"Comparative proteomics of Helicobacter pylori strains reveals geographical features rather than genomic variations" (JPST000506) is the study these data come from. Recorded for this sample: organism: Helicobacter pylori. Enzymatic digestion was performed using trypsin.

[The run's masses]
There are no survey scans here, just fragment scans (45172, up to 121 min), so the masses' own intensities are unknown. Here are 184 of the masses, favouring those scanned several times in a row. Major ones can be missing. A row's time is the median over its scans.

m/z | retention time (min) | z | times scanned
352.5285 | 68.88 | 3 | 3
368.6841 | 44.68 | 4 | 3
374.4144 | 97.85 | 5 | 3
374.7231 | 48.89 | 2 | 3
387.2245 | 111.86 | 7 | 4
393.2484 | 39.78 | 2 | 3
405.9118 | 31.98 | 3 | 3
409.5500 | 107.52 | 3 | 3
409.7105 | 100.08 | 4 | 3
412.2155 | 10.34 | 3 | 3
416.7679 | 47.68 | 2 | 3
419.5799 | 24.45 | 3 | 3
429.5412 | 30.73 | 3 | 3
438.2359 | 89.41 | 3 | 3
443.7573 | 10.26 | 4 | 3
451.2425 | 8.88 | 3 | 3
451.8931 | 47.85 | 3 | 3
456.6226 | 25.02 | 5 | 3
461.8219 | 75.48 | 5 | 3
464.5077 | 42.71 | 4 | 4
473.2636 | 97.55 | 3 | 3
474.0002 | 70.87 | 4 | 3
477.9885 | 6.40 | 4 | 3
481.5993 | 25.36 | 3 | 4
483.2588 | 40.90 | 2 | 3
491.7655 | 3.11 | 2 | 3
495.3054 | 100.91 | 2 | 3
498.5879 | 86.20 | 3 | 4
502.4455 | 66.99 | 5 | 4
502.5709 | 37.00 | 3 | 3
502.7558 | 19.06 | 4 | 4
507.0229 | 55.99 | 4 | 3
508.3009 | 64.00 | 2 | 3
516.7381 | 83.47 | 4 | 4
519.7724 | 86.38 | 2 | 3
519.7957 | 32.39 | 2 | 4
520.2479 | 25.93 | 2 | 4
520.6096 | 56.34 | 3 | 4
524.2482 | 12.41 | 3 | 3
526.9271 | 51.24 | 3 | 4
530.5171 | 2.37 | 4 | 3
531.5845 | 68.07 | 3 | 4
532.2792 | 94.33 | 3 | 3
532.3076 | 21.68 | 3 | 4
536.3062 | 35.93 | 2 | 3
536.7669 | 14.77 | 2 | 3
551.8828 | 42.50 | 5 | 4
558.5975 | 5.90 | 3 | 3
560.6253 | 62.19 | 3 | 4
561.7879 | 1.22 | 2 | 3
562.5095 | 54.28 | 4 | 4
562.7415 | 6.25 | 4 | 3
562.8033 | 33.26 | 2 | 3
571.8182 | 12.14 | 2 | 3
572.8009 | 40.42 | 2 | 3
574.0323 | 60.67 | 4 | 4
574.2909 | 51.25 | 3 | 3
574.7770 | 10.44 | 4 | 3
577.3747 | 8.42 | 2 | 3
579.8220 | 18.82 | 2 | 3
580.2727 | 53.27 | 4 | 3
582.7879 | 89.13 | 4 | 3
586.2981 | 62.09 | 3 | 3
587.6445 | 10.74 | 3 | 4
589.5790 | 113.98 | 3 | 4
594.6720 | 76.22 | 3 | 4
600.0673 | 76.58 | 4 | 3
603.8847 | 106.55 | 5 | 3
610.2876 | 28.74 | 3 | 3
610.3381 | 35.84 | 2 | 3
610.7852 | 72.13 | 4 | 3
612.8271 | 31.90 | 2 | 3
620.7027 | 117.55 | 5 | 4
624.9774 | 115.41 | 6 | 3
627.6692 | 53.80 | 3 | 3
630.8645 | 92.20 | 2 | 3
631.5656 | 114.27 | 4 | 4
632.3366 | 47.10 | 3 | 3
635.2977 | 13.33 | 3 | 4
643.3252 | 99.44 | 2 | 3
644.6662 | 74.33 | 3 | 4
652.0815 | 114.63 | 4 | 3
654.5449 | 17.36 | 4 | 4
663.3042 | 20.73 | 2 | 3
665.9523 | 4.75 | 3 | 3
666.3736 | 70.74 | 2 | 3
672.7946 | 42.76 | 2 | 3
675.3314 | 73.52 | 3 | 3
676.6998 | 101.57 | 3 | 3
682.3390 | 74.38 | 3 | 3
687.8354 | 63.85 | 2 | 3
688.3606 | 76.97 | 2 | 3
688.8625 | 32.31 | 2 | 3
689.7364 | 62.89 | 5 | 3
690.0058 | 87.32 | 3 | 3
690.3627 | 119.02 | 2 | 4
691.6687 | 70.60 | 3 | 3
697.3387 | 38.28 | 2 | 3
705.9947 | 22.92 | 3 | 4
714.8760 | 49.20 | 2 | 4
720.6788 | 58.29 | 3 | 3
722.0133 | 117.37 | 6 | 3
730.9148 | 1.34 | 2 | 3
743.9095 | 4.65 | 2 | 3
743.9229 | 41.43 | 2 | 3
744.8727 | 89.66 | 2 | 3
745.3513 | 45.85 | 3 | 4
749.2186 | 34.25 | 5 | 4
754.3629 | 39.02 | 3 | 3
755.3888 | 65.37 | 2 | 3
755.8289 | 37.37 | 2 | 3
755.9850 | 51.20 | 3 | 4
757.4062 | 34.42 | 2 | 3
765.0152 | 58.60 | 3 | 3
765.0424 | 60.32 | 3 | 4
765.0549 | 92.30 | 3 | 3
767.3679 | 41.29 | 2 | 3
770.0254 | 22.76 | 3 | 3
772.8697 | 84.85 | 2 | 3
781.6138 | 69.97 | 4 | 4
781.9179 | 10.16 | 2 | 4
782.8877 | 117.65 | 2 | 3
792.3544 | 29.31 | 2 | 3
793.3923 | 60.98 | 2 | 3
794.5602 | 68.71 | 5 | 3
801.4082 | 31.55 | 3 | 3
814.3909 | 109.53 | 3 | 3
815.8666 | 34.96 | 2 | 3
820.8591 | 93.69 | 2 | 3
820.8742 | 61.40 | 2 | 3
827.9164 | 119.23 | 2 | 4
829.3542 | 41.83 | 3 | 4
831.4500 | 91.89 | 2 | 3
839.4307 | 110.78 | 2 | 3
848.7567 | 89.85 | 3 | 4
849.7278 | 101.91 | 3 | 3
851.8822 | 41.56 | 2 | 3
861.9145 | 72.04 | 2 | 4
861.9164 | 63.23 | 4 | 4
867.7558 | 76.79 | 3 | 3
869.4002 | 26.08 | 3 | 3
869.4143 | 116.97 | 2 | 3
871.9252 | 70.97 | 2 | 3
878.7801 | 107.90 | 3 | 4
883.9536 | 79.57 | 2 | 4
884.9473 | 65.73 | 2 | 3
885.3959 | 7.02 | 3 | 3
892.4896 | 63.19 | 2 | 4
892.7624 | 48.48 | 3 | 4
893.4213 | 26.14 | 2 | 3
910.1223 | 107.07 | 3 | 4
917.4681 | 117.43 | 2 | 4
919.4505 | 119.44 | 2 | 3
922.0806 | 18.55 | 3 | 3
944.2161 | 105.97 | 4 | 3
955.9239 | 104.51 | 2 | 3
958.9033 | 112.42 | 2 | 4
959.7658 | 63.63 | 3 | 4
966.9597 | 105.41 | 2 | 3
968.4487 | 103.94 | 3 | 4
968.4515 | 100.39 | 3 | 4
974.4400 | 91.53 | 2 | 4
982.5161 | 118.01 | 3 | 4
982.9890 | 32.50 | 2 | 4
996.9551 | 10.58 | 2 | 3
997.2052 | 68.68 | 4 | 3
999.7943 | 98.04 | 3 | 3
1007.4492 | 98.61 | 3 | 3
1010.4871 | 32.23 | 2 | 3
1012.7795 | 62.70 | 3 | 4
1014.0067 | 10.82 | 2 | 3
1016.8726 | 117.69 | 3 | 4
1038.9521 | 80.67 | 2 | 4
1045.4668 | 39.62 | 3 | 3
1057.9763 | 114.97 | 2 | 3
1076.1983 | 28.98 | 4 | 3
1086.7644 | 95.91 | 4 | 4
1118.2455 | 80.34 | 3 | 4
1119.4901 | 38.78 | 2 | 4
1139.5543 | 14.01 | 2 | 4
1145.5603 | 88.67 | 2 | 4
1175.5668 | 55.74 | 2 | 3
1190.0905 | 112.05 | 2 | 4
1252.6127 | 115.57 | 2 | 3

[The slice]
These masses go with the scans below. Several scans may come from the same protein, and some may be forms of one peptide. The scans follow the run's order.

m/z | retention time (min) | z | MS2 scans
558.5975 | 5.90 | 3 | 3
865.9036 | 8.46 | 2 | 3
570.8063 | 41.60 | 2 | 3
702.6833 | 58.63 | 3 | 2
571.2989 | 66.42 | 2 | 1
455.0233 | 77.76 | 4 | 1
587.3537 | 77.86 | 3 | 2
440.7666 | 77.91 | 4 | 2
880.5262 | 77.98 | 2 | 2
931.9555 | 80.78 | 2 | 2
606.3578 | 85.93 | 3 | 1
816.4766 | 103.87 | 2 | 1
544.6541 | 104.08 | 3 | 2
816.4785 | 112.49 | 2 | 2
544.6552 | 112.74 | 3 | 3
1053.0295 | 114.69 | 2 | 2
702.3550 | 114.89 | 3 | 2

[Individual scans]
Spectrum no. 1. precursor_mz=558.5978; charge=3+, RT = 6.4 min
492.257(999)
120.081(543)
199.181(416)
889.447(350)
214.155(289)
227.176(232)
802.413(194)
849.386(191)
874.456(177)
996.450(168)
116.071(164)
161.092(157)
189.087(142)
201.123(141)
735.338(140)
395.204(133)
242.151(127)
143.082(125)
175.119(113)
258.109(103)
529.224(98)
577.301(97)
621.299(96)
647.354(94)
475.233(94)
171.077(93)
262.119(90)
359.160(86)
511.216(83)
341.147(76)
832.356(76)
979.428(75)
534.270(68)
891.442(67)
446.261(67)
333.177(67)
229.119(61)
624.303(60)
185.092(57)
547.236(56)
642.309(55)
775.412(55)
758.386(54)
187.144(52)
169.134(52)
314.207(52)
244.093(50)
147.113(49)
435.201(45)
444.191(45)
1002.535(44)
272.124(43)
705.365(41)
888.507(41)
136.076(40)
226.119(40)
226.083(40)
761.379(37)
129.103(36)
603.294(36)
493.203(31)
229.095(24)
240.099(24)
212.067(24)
Best match: STSSTTIFNNEPGYR - confident
Fragment ions: 120.081 (F immonium), 136.076 (Y immonium), 161.092 (a(2)), 171.077 (b(2)-H2O), 175.119 (y(1)), 189.087 (b(2)), 226.083 (internal NE-H2O), 229.095 (internal NN), 244.093 (internal NE), 258.109 (b(3)-H2O), 262.119 (internal FN), 341.147 (internal NEP), 395.204 (y(3)), 475.233 (y(4)-NH3), 492.257 (y(4)), 547.236 (b(6)-H2O), 603.294 (y(5)-H2O), 621.299 (y(5)), 735.338 (y(6)), 832.356 (y(7)-NH3), 849.386 (y(7)), 979.428 (y(8)-NH3), 996.450 (y(8))
Further peaks fit a co-eluting peptide: ILSPQMIGEK, 2+, precursor 558.31. Ions: 147.113 (y(1)), 227.176 (b(2)), 314.207 (b(3)), 333.177 (y(3)), 446.261 (y(4)), 577.301 (y(5)), 705.365 (y(6)), 802.413 (y(7)), 889.447 (y(8)), 1002.535 (y(9))

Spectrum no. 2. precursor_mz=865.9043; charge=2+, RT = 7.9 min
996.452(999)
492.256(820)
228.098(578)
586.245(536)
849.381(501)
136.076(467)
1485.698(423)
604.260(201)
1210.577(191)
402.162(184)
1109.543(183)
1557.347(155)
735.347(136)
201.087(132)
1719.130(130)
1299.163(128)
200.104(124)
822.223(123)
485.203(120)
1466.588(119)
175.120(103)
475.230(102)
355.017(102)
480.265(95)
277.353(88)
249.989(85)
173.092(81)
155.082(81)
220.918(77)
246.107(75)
Compared with scan 1, this peptide measures about 57.02 Da heavier. Shared peaks include scan 1's y(1), y(4) and y(7). Moved by the same mass: that scan's b(2) to 246.107.
Best match: (+57.02)-STSSTTIFNNEPGYR - leaning
Fragment ions: 136.076 (Y immonium), 155.082 (internal PG), 175.120 (y(1)), 228.098 (b(2)-H2O), 246.107 (b(2)), 402.162 (b(4)-H2O), 475.230 (y(4)-NH3), 492.256 (y(4)), 604.260 (b(6)-H2O), 735.347 (b(7)), 849.381 (y(7)), 996.452 (b(9)), 1109.543 (y(9)), 1210.577 (y(10)), 1485.698 (y(13))

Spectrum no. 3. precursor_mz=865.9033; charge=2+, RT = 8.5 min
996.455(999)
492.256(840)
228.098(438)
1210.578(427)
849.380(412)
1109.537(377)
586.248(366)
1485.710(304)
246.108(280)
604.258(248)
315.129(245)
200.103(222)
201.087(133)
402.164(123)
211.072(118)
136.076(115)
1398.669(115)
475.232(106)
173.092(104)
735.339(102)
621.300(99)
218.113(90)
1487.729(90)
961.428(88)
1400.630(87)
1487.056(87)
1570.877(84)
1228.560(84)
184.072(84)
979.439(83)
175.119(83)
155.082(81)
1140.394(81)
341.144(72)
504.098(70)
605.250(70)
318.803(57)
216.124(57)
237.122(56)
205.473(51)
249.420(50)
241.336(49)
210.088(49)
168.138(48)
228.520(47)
Compared with scan 1, this peptide measures about 57.02 Da heavier. Recurring here: scan 1's y(1), y(4), y(5) and y(7). Moved by the same mass: that scan's b(2) to 246.108.
Best match: (+57.02)-STSSTTIFNNEPGYR - leaning
Fragment ions: 136.076 (Y immonium), 155.082 (internal PG), 175.119 (y(1)), 218.113 (a(2)), 228.098 (b(2)-H2O), 246.108 (b(2)), 315.129 (b(3)-H2O), 341.144 (internal NEP), 402.164 (b(4)-H2O), 475.232 (y(4)-NH3), 492.256 (y(4)), 604.258 (b(6)-H2O), 621.300 (y(5)), 735.339 (b(7)), 849.380 (y(7)), 979.439 (b(9)-NH3), 996.455 (b(9)), 1109.537 (y(9)), 1210.578 (y(10)), 1398.669 (y(12)), 1485.710 (y(13))

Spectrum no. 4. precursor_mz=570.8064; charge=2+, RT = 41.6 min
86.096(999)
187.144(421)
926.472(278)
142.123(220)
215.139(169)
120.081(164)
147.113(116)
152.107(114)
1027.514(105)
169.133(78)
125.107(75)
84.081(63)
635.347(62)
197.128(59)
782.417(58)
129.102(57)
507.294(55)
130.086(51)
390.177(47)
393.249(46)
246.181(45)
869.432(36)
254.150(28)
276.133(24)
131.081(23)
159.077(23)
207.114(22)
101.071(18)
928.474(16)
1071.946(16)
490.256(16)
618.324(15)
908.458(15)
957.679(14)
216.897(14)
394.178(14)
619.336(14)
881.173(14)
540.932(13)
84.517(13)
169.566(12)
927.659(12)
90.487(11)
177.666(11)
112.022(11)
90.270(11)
Best match: LTGSFQNFVK - confident
Fragment ions: 84.081 (K-NH3 immonium), 86.096 (L/I immonium), 101.071 (Q immonium), 120.081 (F immonium), 129.102 (y(1)-H2O), 130.086 (y(1)-NH3), 131.081 (internal TG-CO), 147.113 (y(1)), 159.077 (internal TG), 187.144 (a(2)), 197.128 (b(2)-H2O), 215.139 (b(2)), 246.181 (y(2)), 254.150 (b(3)-H2O), 276.133 (internal FQ), 390.177 (internal FQN), 393.249 (y(3)), 507.294 (y(4)), 618.324 (y(5)-NH3), 635.347 (y(5)), 782.417 (y(6)), 908.458 (y(8)-H2O), 926.472 (y(8)), 1027.514 (y(9))

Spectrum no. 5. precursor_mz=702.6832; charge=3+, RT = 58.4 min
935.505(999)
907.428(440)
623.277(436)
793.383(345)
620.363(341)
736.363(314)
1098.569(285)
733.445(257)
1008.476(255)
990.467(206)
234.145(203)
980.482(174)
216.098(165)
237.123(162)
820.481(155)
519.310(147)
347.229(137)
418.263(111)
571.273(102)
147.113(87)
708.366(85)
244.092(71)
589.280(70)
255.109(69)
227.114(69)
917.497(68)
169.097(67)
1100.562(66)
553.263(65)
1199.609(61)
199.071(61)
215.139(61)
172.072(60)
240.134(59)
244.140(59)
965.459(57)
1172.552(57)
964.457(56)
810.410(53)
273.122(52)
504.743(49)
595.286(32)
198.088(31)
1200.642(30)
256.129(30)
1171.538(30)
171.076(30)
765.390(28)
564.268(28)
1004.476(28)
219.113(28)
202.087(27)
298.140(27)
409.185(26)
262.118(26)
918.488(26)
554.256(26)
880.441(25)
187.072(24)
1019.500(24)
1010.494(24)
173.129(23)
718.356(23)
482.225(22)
Best match: SRYSELGNTYN(+0.98)SITTALSK - confident
Fragment ions: 147.113 (y(1)), 172.072 (internal GN), 198.088 (internal NT-H2O), 215.139 (internal IT), 216.098 (internal NT), 227.114 (b(2)-NH3), 234.145 (y(2)), 244.140 (b(2)), 255.109 (internal GNT-H2O), 273.122 (internal GNT), 347.229 (y(3)), 418.263 (y(4)), 504.743 (b(9)++), 519.310 (y(5)), 595.286 (a(5)), 620.363 (y(6)), 623.277 (b(5)), 708.366 (a(6)), 718.356 (b(6)-H2O), 733.445 (y(7)), 736.363 (b(6)), 765.390 (a(7)), 793.383 (b(7)), 820.481 (y(8)), 907.428 (b(8)), 917.497 (y(9)-H2O), 935.505 (y(9)), 980.482 (a(9)), 990.467 (b(9)-H2O), 1008.476 (b(9)), 1098.569 (y(10)), 1171.538 (b(10)), 1199.609 (y(11))

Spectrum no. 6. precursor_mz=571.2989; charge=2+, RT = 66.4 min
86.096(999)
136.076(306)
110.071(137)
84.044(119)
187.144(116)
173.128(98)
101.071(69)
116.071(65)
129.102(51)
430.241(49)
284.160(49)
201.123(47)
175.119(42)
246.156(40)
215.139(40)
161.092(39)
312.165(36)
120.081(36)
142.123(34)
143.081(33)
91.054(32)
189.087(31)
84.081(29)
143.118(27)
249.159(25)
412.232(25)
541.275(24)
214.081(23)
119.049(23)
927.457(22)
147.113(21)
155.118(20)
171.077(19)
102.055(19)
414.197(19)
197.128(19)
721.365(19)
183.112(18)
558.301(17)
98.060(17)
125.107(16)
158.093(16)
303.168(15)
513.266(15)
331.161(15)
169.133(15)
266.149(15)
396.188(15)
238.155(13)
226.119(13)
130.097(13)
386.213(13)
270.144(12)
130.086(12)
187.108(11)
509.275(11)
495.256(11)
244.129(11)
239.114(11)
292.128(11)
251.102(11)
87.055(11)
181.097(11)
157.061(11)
Best match: not identified

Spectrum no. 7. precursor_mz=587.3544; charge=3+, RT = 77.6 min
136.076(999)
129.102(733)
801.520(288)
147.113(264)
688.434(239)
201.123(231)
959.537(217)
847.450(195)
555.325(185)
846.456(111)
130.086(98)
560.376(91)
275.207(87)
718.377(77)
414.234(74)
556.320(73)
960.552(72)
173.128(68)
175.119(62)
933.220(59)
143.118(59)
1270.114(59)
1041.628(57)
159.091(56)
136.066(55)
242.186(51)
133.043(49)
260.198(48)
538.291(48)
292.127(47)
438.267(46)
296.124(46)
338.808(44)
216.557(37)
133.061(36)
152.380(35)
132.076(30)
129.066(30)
Best match: KLNQAYQILQTALKK - tentative; alternatively KINQAYQILQTALKK - tentative
Mass alone cannot separate the I and L versions.
Fragment ions (best match): 129.102 (y(1)-H2O), 130.086 (y(1)-NH3), 136.076 (Y immonium), 147.113 (y(1)), 242.186 (b(2)), 275.207 (y(2)), 292.127 (internal YQ), 414.234 (internal LQTA), 555.325 (b(5)), 560.376 (y(5)), 688.434 (y(6)), 801.520 (y(7)), 959.537 (b(8))

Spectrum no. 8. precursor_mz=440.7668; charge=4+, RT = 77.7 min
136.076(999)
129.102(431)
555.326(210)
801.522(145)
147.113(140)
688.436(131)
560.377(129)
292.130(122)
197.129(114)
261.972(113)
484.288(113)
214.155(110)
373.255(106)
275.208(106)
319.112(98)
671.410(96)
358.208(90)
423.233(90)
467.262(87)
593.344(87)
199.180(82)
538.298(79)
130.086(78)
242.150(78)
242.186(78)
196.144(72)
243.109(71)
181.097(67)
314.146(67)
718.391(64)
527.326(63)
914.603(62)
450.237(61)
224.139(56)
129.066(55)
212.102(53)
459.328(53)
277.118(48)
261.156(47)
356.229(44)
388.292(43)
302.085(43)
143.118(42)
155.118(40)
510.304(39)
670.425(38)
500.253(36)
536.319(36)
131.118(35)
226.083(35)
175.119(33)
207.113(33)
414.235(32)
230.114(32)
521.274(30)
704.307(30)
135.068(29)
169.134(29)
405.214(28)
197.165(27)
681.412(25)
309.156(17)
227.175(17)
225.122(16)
Best match: KLNQAYQILQTALKK - tentative; alternatively KINQAYQILQTALKK - tentative
Mass alone cannot separate the I and L versions.
Fragment ions (best match): 129.102 (y(1)-H2O), 130.086 (y(1)-NH3), 136.076 (Y immonium), 147.113 (y(1)), 199.180 (internal IL-CO), 212.102 (internal QT-H2O), 214.155 (internal QI-CO), 227.175 (internal IL), 230.114 (internal QT), 242.150 (internal QI), 242.186 (b(2)), 243.109 (internal NQ), 275.208 (y(2)), 292.130 (internal YQ), 314.146 (internal NQA), 356.229 (b(3)), 388.292 (y(3)), 405.214 (internal YQI), 414.235 (internal LQTA), 459.328 (y(4)), 467.262 (b(4)-NH3), 484.288 (b(4)), 538.298 (b(5)-NH3), 555.326 (b(5)), 560.377 (y(5)), 670.425 (y(6)-H2O), 671.410 (y(6)-NH3), 688.436 (y(6)), 718.391 (b(6)), 801.522 (y(7)), 914.603 (y(8))

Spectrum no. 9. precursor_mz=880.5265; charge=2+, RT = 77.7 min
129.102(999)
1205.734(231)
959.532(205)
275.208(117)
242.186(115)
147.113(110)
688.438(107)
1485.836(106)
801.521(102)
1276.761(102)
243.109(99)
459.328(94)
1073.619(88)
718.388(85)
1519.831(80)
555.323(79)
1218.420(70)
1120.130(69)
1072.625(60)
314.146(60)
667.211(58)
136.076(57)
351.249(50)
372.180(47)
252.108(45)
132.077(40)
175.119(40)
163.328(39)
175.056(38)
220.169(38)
Best match: KLNQAYQILQTALKK - tentative; alternatively KINQAYQILQTALKK - tentative
Mass alone cannot separate the I and L versions.
Fragment ions (best match): 129.102 (y(1)-H2O), 136.076 (Y immonium), 147.113 (y(1)), 242.186 (b(2)), 243.109 (internal NQ), 275.208 (y(2)), 314.146 (internal NQA), 459.328 (y(4)), 555.323 (b(5)), 688.438 (y(6)), 718.388 (b(6)), 801.521 (y(7)), 959.532 (b(8)), 1072.625 (b(9)), 1205.734 (y(10)), 1276.761 (y(11)), 1485.836 (b(13))

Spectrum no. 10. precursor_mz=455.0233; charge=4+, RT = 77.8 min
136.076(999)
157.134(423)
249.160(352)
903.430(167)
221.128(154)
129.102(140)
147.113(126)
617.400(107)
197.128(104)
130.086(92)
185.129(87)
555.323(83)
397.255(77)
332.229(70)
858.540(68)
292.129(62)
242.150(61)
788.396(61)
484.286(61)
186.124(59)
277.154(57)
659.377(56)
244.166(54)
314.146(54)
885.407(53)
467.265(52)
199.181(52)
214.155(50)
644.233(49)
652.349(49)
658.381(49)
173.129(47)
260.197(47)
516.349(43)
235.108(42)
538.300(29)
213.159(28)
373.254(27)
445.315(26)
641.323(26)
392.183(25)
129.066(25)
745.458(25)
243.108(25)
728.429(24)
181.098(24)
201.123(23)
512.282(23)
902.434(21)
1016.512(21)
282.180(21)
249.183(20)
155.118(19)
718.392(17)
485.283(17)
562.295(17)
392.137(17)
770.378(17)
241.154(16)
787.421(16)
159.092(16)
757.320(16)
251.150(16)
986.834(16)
Best match: KLNQAYQILQTALK(+57.02)K - leaning; alternatively KINQAYQILQTALK(+57.02)K - doubtful
Mass alone cannot separate the I and L versions.
Fragment ions (best match): 129.102 (y(1)-H2O), 130.086 (y(1)-NH3), 136.076 (Y immonium), 147.113 (y(1)), 157.134 (internal AL-CO), 185.129 (internal AL), 214.155 (internal QI-CO), 235.108 (internal AY), 242.150 (internal QI), 243.108 (internal NQ), 249.160 (y(6)+++), 292.129 (internal YQ), 314.146 (internal NQA), 332.229 (y(2)), 445.315 (y(3)), 467.265 (b(4)-NH3), 484.286 (b(4)), 516.349 (y(4)), 538.300 (b(5)-NH3), 555.323 (b(5)), 617.400 (y(5)), 658.381 (y(11)-H2O++), 718.392 (b(6)), 728.429 (y(6)-NH3), 745.458 (y(6)), 858.540 (y(7))

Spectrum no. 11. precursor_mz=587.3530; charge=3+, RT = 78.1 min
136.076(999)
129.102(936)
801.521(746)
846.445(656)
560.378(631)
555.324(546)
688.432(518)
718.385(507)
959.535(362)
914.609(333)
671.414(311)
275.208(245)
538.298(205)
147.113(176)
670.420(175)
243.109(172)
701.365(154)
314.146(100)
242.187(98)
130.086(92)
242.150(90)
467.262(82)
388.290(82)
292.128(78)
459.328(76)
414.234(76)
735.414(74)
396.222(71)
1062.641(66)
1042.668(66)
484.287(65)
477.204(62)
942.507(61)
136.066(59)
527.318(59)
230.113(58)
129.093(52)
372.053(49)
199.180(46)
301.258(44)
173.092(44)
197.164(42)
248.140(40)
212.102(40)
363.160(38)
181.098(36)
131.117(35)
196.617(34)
Best match: KLNQAYQILQTALKK - tentative; alternatively KINQAYQILQTALKK - tentative
Mass alone cannot separate the I and L versions.
Fragment ions (best match): 129.102 (y(1)-H2O), 130.086 (y(1)-NH3), 136.076 (Y immonium), 147.113 (y(1)), 173.092 (internal TA), 212.102 (internal QT-H2O), 230.113 (internal QT), 242.150 (internal QI), 242.187 (b(2)), 243.109 (internal NQ), 275.208 (y(2)), 292.128 (internal YQ), 314.146 (internal NQA), 388.290 (y(3)), 414.234 (internal LQTA), 459.328 (y(4)), 467.262 (b(4)-NH3), 484.287 (b(4)), 538.298 (b(5)-NH3), 555.324 (b(5)), 560.378 (y(5)), 670.420 (y(6)-H2O), 671.414 (y(6)-NH3), 688.432 (y(6)), 701.365 (b(6)-NH3), 718.385 (b(6)), 801.521 (y(7)), 846.445 (b(7)), 914.609 (y(8)), 942.507 (b(8)-NH3), 959.535 (b(8)), 1042.668 (y(9))

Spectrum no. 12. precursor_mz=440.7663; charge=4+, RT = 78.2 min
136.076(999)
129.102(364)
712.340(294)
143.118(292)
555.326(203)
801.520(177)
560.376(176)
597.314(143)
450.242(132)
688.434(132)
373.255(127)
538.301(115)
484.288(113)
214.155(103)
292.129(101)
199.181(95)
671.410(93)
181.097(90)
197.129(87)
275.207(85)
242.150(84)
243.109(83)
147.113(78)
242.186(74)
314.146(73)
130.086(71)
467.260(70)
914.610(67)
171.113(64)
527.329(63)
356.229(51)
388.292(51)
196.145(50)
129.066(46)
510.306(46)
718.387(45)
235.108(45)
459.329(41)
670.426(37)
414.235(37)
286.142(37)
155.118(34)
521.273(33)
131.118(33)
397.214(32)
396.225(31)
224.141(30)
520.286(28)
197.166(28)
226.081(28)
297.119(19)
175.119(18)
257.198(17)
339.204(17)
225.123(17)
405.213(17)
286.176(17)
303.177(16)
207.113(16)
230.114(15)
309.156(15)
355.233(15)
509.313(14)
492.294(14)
Best match: KLNQAYQILQTALKK - tentative; alternatively KINQAYQILQTALKK - tentative
Mass alone cannot separate the I and L versions.
Fragment ions (best match): 129.102 (y(1)-H2O), 130.086 (y(1)-NH3), 136.076 (Y immonium), 147.113 (y(1)), 207.113 (internal AY-CO), 214.155 (internal QI-CO), 230.114 (internal QT), 235.108 (internal AY), 242.150 (internal QI), 242.186 (b(2)), 243.109 (internal NQ), 257.198 (y(2)-H2O), 275.207 (y(2)), 286.176 (internal TAL), 292.129 (internal YQ), 314.146 (internal NQA), 339.204 (b(3)-NH3), 355.233 (internal QIL), 356.229 (b(3)), 388.292 (y(3)), 405.213 (internal YQI), 414.235 (internal LQTA), 459.329 (y(4)), 467.260 (b(4)-NH3), 484.288 (b(4)), 527.329 (a(5)), 538.301 (b(5)-NH3), 555.326 (b(5)), 560.376 (y(5)), 670.426 (y(6)-H2O), 671.410 (y(6)-NH3), 688.434 (y(6)), 718.387 (b(6)), 801.520 (y(7)), 914.610 (y(8))

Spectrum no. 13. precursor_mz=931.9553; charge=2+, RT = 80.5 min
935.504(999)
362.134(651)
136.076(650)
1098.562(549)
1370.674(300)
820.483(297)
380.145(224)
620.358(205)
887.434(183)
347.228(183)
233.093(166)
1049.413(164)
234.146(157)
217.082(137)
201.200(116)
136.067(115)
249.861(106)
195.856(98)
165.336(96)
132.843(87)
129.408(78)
Relative to scan 5, this peptide measures about 243.13 Da lighter. Recurring here: that scan's y(2), y(3), y(6), y(8), y(9) and y(10). Moved by the same mass: scan 5's b(5) to 380.145 (b(3) here).
Best match: YSELGNTYN(+0.98)SITTALSK - confident
Fragment ions: 136.076 (Y immonium), 217.082 (internal SE), 233.093 (b(2)-H2O), 234.146 (y(2)), 347.228 (y(3)), 362.134 (b(3)-H2O), 380.145 (b(3)), 620.358 (y(6)), 820.483 (y(8)), 935.504 (y(9)), 1098.562 (y(10)), 1370.674 (y(13))

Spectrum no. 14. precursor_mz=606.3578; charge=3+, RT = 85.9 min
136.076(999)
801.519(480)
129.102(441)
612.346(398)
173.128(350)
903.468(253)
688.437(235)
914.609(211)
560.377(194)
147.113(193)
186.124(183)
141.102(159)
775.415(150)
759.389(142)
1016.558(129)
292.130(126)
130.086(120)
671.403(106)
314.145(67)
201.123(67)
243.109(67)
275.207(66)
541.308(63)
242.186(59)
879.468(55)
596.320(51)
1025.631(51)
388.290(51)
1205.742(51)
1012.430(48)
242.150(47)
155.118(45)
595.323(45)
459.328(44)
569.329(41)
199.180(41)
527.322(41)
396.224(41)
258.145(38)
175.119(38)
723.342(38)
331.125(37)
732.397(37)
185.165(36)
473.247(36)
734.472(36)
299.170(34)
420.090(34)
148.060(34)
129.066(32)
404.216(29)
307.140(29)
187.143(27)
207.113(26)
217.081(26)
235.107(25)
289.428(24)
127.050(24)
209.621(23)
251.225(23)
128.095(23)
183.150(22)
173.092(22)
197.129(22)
Best match: (+57.02)-KLNQAYQILQTALKK - tentative; alternatively K(+57.02)LNQAYQILQTALKK - doubtful; alternatively (+57.02)-KINQAYQILQTALKK - doubtful
Fragment ions (best match): 129.102 (y(1)-H2O), 130.086 (y(1)-NH3), 136.076 (Y immonium), 141.102 (b(2)-H2O++), 147.113 (y(1)), 173.092 (internal TA), 186.124 (b(1)), 207.113 (internal AY-CO), 235.107 (internal AY), 242.150 (internal QI), 242.186 (internal LK), 243.109 (internal NQ), 275.207 (y(2)), 292.130 (internal YQ), 314.145 (internal NQA), 388.290 (y(3)), 396.224 (b(3)-NH3), 459.328 (y(4)), 541.308 (b(4)), 560.377 (y(5)), 595.323 (b(5)-NH3), 612.346 (b(5)), 671.403 (y(6)-NH3), 688.437 (y(6)), 775.415 (b(6)), 801.519 (y(7)), 903.468 (b(7)), 914.609 (y(8)), 1016.558 (b(8)), 1025.631 (y(9)-NH3), 1205.742 (y(10))

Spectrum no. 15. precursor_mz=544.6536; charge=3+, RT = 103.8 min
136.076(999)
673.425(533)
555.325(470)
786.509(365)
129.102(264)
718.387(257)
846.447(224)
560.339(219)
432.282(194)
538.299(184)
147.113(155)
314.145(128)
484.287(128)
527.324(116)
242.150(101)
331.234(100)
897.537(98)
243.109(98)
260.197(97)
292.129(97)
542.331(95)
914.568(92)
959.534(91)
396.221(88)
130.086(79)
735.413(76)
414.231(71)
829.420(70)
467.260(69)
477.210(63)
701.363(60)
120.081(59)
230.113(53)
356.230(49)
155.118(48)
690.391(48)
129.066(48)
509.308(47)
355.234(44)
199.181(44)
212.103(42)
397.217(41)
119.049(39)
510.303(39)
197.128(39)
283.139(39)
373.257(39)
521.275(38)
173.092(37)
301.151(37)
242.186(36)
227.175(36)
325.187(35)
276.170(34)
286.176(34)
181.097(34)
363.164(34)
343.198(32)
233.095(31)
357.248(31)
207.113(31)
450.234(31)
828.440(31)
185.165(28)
Best match: KLNQAYQILQTALK - tentative; alternatively KINQAYQILQTALK - tentative
Mass alone cannot separate the I and L versions.
Fragment ions (best match): 129.102 (y(1)-H2O), 130.086 (y(1)-NH3), 136.076 (Y immonium), 147.113 (y(1)), 173.092 (internal TA), 199.181 (internal IL-CO), 212.103 (internal QT-H2O), 227.175 (internal IL), 230.113 (internal QT), 242.150 (internal QI), 242.186 (b(2)), 243.109 (internal NQ), 260.197 (y(2)), 283.139 (internal QTA-H2O), 286.176 (internal TAL), 292.129 (internal YQ), 301.151 (internal QTA), 314.145 (internal NQA), 325.187 (internal LQT-H2O), 331.234 (y(3)), 343.198 (internal LQT), 355.234 (internal QIL), 356.230 (b(3)), 363.164 (internal QAY), 432.282 (y(4)), 467.260 (b(4)-NH3), 477.210 (internal NQAY), 484.287 (b(4)), 538.299 (b(5)-NH3), 542.331 (y(5)-H2O), 555.325 (b(5)), 560.339 (y(5)), 673.425 (y(6)), 690.391 (a(6)), 701.363 (b(6)-NH3), 718.387 (b(6)), 786.509 (y(7)), 828.440 (b(7)-H2O), 829.420 (b(7)-NH3), 846.447 (b(7)), 897.537 (y(8)-NH3), 914.568 (y(8)), 959.534 (b(8))

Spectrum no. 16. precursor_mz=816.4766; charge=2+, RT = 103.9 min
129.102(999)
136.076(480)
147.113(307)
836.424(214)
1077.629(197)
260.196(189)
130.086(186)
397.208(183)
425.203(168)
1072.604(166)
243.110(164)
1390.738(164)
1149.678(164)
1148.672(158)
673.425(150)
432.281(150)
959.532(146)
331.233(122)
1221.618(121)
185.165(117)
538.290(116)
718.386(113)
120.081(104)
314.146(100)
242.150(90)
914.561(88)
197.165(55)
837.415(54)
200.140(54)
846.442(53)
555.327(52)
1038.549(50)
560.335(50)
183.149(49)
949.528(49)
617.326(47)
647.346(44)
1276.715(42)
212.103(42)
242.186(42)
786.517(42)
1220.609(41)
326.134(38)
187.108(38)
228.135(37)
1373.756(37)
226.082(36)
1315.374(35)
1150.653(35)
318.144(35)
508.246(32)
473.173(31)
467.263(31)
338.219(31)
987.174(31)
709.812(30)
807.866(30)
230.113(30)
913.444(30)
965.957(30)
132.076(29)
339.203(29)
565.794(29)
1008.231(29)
Best match: KLNQAYQILQTALK - tentative; alternatively KINQAYQILQTALK - tentative
Mass alone cannot separate the I and L versions.
Fragment ions (best match): 129.102 (y(1)-H2O), 130.086 (y(1)-NH3), 136.076 (Y immonium), 147.113 (y(1)), 200.140 (internal LN-CO), 212.103 (internal QT-H2O), 228.135 (internal LN), 230.113 (internal QT), 242.150 (internal QI), 242.186 (b(2)), 243.110 (internal NQ), 260.196 (y(2)), 314.146 (internal NQA), 331.233 (y(3)), 338.219 (b(3)-H2O), 339.203 (b(3)-NH3), 432.281 (y(4)), 467.263 (b(4)-NH3), 538.290 (b(5)-NH3), 555.327 (b(5)), 560.335 (y(5)), 673.425 (y(6)), 718.386 (b(6)), 786.517 (y(7)), 846.442 (b(7)), 914.561 (y(8)), 959.532 (b(8)), 1072.604 (b(9)), 1077.629 (y(9)), 1148.672 (y(10)), 1149.678 (y(10) M+1), 1276.715 (y(11)), 1373.756 (y(12)-NH3)

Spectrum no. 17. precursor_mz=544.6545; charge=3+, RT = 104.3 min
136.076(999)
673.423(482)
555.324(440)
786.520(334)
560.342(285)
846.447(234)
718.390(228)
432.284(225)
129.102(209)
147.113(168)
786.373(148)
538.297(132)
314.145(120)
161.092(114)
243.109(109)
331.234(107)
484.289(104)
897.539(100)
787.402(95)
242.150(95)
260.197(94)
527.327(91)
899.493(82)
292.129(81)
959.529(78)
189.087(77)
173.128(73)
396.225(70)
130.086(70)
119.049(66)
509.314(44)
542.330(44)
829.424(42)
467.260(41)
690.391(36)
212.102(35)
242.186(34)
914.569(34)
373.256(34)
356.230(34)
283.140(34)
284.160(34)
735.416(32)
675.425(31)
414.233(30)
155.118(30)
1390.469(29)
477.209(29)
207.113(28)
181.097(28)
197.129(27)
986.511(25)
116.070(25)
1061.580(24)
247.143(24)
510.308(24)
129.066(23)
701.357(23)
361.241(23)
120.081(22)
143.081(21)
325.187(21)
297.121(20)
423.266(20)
Best match: KLNQAYQILQTALK - tentative; alternatively KINQAYQILQTALK - tentative
Mass alone cannot separate the I and L versions.
Fragment ions (best match): 129.102 (y(1)-H2O), 130.086 (y(1)-NH3), 136.076 (Y immonium), 147.113 (y(1)), 242.150 (internal QI), 242.186 (b(2)), 243.109 (internal NQ), 260.197 (y(2)), 292.129 (internal YQ), 314.145 (internal NQA), 331.234 (y(3)), 356.230 (b(3)), 414.233 (internal LQTA), 432.284 (y(4)), 467.260 (b(4)-NH3), 477.209 (internal NQAY), 484.289 (b(4)), 527.327 (a(5)), 538.297 (b(5)-NH3), 542.330 (y(5)-H2O), 555.324 (b(5)), 560.342 (y(5)), 673.423 (y(6)), 690.391 (a(6)), 701.357 (b(6)-NH3), 718.390 (b(6)), 829.424 (b(7)-NH3), 846.447 (b(7)), 897.539 (y(8)-NH3), 914.569 (y(8)), 959.529 (b(8))

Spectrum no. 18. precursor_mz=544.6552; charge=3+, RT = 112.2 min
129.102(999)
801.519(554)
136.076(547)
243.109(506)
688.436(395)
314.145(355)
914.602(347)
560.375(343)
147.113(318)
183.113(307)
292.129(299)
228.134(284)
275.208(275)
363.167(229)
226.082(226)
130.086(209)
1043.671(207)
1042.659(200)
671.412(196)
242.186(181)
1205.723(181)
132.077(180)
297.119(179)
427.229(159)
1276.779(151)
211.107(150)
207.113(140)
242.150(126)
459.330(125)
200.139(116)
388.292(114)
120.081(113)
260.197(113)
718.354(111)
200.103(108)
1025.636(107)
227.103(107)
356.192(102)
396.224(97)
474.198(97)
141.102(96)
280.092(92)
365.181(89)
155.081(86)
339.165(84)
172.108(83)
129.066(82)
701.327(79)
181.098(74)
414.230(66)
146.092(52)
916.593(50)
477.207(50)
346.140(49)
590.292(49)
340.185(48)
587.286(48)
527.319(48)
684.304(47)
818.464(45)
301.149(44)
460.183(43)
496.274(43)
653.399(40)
Best match: LNQAYQILQTALKK - tentative; alternatively INQAYQILQTALKK - tentative
Mass alone cannot separate the I and L versions.
Fragment ions (best match): 129.102 (y(1)-H2O), 130.086 (y(1)-NH3), 136.076 (Y immonium), 147.113 (y(1)), 172.108 (internal QA-CO), 200.103 (internal QA), 200.139 (a(2)), 211.107 (b(2)-NH3), 228.134 (b(2)), 242.150 (internal QI), 242.186 (internal LK), 243.109 (internal NQ), 275.208 (y(2)), 292.129 (internal YQ), 301.149 (internal QTA), 314.145 (internal NQA), 339.165 (b(3)-NH3), 356.192 (b(3)), 363.167 (internal QAY), 388.292 (y(3)), 427.229 (b(4)), 459.330 (y(4)), 477.207 (internal NQAY), 560.375 (y(5)), 590.292 (b(5)), 671.412 (y(6)-NH3), 688.436 (y(6)), 701.327 (b(6)-NH3), 718.354 (b(6)), 801.519 (y(7)), 914.602 (y(8)), 1025.636 (y(9)-NH3), 1042.659 (y(9)), 1043.671 (y(9) M+1), 1205.723 (y(10))

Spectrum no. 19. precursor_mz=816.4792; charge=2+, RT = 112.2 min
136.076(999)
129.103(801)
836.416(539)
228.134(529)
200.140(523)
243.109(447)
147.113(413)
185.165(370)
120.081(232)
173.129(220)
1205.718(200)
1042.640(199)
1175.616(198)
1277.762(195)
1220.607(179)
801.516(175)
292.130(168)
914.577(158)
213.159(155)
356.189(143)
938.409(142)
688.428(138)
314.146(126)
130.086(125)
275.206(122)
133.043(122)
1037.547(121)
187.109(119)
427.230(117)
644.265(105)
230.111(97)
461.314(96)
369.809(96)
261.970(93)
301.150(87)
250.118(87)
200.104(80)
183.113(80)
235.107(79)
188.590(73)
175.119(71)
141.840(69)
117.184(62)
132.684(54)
Best match: LNQAYQILQTALKK - tentative; alternatively INQAYQILQTALKK - tentative
Mass alone cannot separate the I and L versions.
Fragment ions (best match): 129.103 (y(1)-H2O), 130.086 (y(1)-NH3), 136.076 (Y immonium), 147.113 (y(1)), 200.140 (a(2)), 228.134 (b(2)), 275.206 (y(2)), 301.150 (internal QTA), 314.146 (internal NQA), 356.189 (b(3)), 427.230 (b(4)), 688.428 (y(6)), 801.516 (y(7)), 1042.640 (y(9)), 1205.718 (y(10))

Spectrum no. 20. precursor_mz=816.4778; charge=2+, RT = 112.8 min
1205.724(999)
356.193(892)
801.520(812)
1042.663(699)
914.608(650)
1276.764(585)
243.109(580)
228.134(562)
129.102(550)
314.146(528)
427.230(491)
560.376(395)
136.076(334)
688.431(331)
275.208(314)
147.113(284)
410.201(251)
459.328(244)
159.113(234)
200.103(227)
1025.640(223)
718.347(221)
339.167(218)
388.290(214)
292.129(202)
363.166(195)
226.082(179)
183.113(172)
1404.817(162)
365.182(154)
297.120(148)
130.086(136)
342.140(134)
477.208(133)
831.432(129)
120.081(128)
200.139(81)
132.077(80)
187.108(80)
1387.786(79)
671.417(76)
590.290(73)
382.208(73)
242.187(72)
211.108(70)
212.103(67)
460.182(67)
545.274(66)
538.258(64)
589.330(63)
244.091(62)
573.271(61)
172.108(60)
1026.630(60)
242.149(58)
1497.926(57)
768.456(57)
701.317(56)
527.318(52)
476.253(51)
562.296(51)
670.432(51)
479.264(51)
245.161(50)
Best match: LNQAYQILQTALKK - tentative; alternatively INQAYQILQTALKK - tentative
Mass alone cannot separate the I and L versions.
Fragment ions (best match): 129.102 (y(1)-H2O), 130.086 (y(1)-NH3), 136.076 (Y immonium), 147.113 (y(1)), 172.108 (internal QA-CO), 200.103 (internal QA), 200.139 (a(2)), 211.108 (b(2)-NH3), 228.134 (b(2)), 242.149 (internal QI), 242.187 (internal LK), 243.109 (internal NQ), 275.208 (y(2)), 292.129 (internal YQ), 314.146 (internal NQA), 339.167 (b(3)-NH3), 356.193 (b(3)), 363.166 (internal QAY), 388.290 (y(3)), 410.201 (b(4)-NH3), 427.230 (b(4)), 459.328 (y(4)), 476.253 (internal AYQI), 477.208 (internal NQAY), 560.376 (y(5)), 562.296 (a(5)), 573.271 (b(5)-NH3), 590.290 (b(5)), 670.432 (y(6)-H2O), 671.417 (y(6)-NH3), 688.431 (y(6)), 701.317 (b(6)-NH3), 718.347 (b(6)), 801.520 (y(7)), 831.432 (b(7)), 914.608 (y(8)), 1025.640 (y(9)-NH3), 1042.663 (y(9)), 1205.724 (y(10)), 1276.764 (y(11)), 1387.786 (y(12)-NH3), 1404.817 (y(12))

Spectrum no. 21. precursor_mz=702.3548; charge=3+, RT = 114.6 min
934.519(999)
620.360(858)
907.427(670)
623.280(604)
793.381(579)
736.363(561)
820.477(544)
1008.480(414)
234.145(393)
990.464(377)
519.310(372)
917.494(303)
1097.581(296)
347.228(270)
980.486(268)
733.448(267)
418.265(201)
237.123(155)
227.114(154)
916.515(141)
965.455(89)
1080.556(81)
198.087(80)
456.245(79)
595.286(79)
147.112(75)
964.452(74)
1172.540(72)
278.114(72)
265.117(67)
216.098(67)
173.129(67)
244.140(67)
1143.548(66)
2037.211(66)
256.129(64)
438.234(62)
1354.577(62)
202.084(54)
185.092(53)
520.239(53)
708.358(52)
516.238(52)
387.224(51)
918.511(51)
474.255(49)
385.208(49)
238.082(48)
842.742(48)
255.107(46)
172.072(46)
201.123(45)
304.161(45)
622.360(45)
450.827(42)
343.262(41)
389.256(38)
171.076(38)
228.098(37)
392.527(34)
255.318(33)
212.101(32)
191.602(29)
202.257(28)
Relative to scan 5, this peptide measures about 0.99 Da lighter. Shared peaks include scan 5's y(1), y(2), y(3), y(4), y(5), y(6), y(7) and y(8). Moved by the same mass: that scan's y(9) to 934.519, y(10) to 1097.581.
Best match: SRYSELGNTYNSITTALSK - confident
Fragment ions: 147.112 (y(1)), 172.072 (internal GN), 198.087 (internal NT-H2O), 201.123 (y(4)-NH3++), 202.084 (internal NS), 216.098 (internal NT), 227.114 (b(2)-NH3), 234.145 (y(2)), 237.123 (internal TY-CO), 244.140 (b(2)), 265.117 (internal TY), 278.114 (internal YN), 347.228 (y(3)), 387.224 (internal ITTA), 418.265 (y(4)), 519.310 (y(5)), 595.286 (a(5)), 620.360 (y(6)), 623.280 (b(5)), 733.448 (y(7)), 736.363 (b(6)), 793.381 (b(7)), 820.477 (y(8)), 907.427 (b(8)), 916.515 (y(9)-H2O), 917.494 (y(9)-NH3), 934.519 (y(9)), 990.464 (b(9)-H2O), 1008.480 (b(9)), 1080.556 (y(10)-NH3), 1097.581 (y(10))

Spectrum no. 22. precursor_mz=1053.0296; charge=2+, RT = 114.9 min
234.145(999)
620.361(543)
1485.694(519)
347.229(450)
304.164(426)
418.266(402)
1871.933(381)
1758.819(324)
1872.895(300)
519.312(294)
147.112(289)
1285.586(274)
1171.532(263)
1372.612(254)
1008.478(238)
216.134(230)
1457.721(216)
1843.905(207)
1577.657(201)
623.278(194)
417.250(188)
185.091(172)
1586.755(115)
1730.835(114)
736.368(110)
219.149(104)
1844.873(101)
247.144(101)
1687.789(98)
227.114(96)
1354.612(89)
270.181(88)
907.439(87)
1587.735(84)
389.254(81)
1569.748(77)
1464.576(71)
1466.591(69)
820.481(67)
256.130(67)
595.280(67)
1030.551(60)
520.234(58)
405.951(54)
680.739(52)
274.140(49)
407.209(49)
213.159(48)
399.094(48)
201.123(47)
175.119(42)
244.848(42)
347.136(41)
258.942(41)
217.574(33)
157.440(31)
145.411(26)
The same neutral mass as scan 21, at another charge and at about the same time. Shared peaks include scan 21's b(9), y(1), y(2), y(3), y(4), y(5), y(6) and y(8).
Best match: SRYSELGNTYNSITTALSK - confident
Fragment ions: 147.112 (y(1)), 201.123 (internal SI), 216.134 (y(2)-H2O), 227.114 (b(2)-NH3), 234.145 (y(2)), 256.130 (internal TTA-H2O), 274.140 (internal TTA), 347.229 (y(3)), 407.209 (b(3)), 418.266 (y(4)), 519.312 (y(5)), 595.280 (a(5)), 620.361 (y(6)), 623.278 (b(5)), 736.368 (b(6)), 820.481 (y(8)), 907.439 (b(8)), 1008.478 (b(9)), 1171.532 (b(10)), 1285.586 (b(11)), 1354.612 (b(12)-H2O), 1372.612 (b(12)), 1485.694 (b(13)), 1569.748 (b(14)-NH3), 1586.755 (b(14)), 1687.789 (b(15)), 1730.835 (a(16)), 1758.819 (b(16)), 1843.905 (y(17)-H2O), 1844.873 (y(17)-NH3), 1871.933 (b(17))

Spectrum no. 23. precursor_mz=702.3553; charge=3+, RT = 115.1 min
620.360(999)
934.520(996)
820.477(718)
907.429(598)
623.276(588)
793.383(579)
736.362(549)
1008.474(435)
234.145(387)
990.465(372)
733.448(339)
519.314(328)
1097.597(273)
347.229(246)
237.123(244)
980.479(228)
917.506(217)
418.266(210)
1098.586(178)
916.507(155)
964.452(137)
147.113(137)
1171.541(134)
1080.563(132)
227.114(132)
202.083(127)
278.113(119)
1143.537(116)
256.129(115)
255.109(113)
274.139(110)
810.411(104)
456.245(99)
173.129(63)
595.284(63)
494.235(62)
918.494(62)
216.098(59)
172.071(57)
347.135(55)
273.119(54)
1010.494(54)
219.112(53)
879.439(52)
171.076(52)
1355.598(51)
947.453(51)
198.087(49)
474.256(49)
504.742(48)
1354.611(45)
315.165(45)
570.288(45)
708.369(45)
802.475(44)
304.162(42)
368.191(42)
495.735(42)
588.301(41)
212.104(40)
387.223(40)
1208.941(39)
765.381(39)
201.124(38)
The same neutral mass as scan 22, at another charge and at about the same time. The peaks in common include that scan's b(10), y(1), y(2), y(3), y(4), y(5), y(6) and y(8).
Best match: SRYSELGNTYNSITTALSK - confident
Fragment ions: 147.113 (y(1)), 172.071 (internal GN), 198.087 (internal NT-H2O), 201.124 (y(4)-NH3++), 202.083 (internal NS), 216.098 (internal NT), 227.114 (b(2)-NH3), 234.145 (y(2)), 255.109 (internal GNT-H2O), 256.129 (internal TTA-H2O), 273.119 (internal GNT), 274.139 (internal TTA), 278.113 (internal YN), 315.165 (internal NSI), 347.229 (y(3)), 387.223 (internal ITTA), 418.266 (y(4)), 494.235 (b(4)), 495.735 (b(9)-H2O++), 504.742 (b(9)++), 519.314 (y(5)), 595.284 (a(5)), 620.360 (y(6)), 623.276 (b(5)), 708.369 (a(6)), 733.448 (y(7)), 736.362 (b(6)), 793.383 (b(7)), 820.477 (y(8)), 907.429 (b(8)), 916.507 (y(9)-H2O), 934.520 (y(9)), 980.479 (a(9)), 990.465 (b(9)-H2O), 1008.474 (b(9)), 1080.563 (y(10)-NH3), 1143.537 (a(10)), 1171.541 (b(10)), 1354.611 (b(12)-H2O), 1355.598 (b(12)-NH3)

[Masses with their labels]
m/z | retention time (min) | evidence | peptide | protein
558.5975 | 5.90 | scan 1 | STSSTTIFNNEPGYR | babB
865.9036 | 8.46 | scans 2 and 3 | (+57.02)-STSSTTIFNNEPGYR (uncertain) | babB, if the peptide is right
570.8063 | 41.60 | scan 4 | LTGSFQNFVK | babB
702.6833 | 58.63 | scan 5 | SRYSELGNTYN(+0.98)SITTALSK | babB
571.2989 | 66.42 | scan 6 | unlabelled | -
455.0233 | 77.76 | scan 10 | KLNQAYQILQTALK(+57.02)K (I or L uncertain) | babB
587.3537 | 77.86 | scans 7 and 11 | KLNQAYQILQTALKK (I or L uncertain) | babB
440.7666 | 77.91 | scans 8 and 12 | KLNQAYQILQTALKK (I or L uncertain) | babB
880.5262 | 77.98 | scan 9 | KLNQAYQILQTALKK (I or L uncertain) | babB
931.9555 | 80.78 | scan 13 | YSELGNTYN(+0.98)SITTALSK | babB
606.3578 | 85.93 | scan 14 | (+57.02)-KLNQAYQILQTALKK (uncertain) | babB, if the peptide is right
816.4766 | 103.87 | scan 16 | KLNQAYQILQTALK (I or L uncertain) | babB
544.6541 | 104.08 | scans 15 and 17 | KLNQAYQILQTALK (I or L uncertain) | babB
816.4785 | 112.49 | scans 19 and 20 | LNQAYQILQTALKK (I or L uncertain) | babB
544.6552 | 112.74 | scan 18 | LNQAYQILQTALKK (I or L uncertain) | babB
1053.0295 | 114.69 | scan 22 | SRYSELGNTYNSITTALSK | babB
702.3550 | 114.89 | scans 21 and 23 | SRYSELGNTYNSITTALSK | babB

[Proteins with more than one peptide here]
- Scans 1, 4, 5, 7, 8, 9, 10, 11, 12, 13, 15, 16, 17, 18, 19, 20, 21, 22 and 23: 7 peptides of Adhesin-binding fucosylated histo-blood group antigen (babB, Q7WV74). These scans cover residues 135-149, 175-189, 402-411 and 484-502 of its 736 residues. Scans 2, 3 and 14 may belong here too.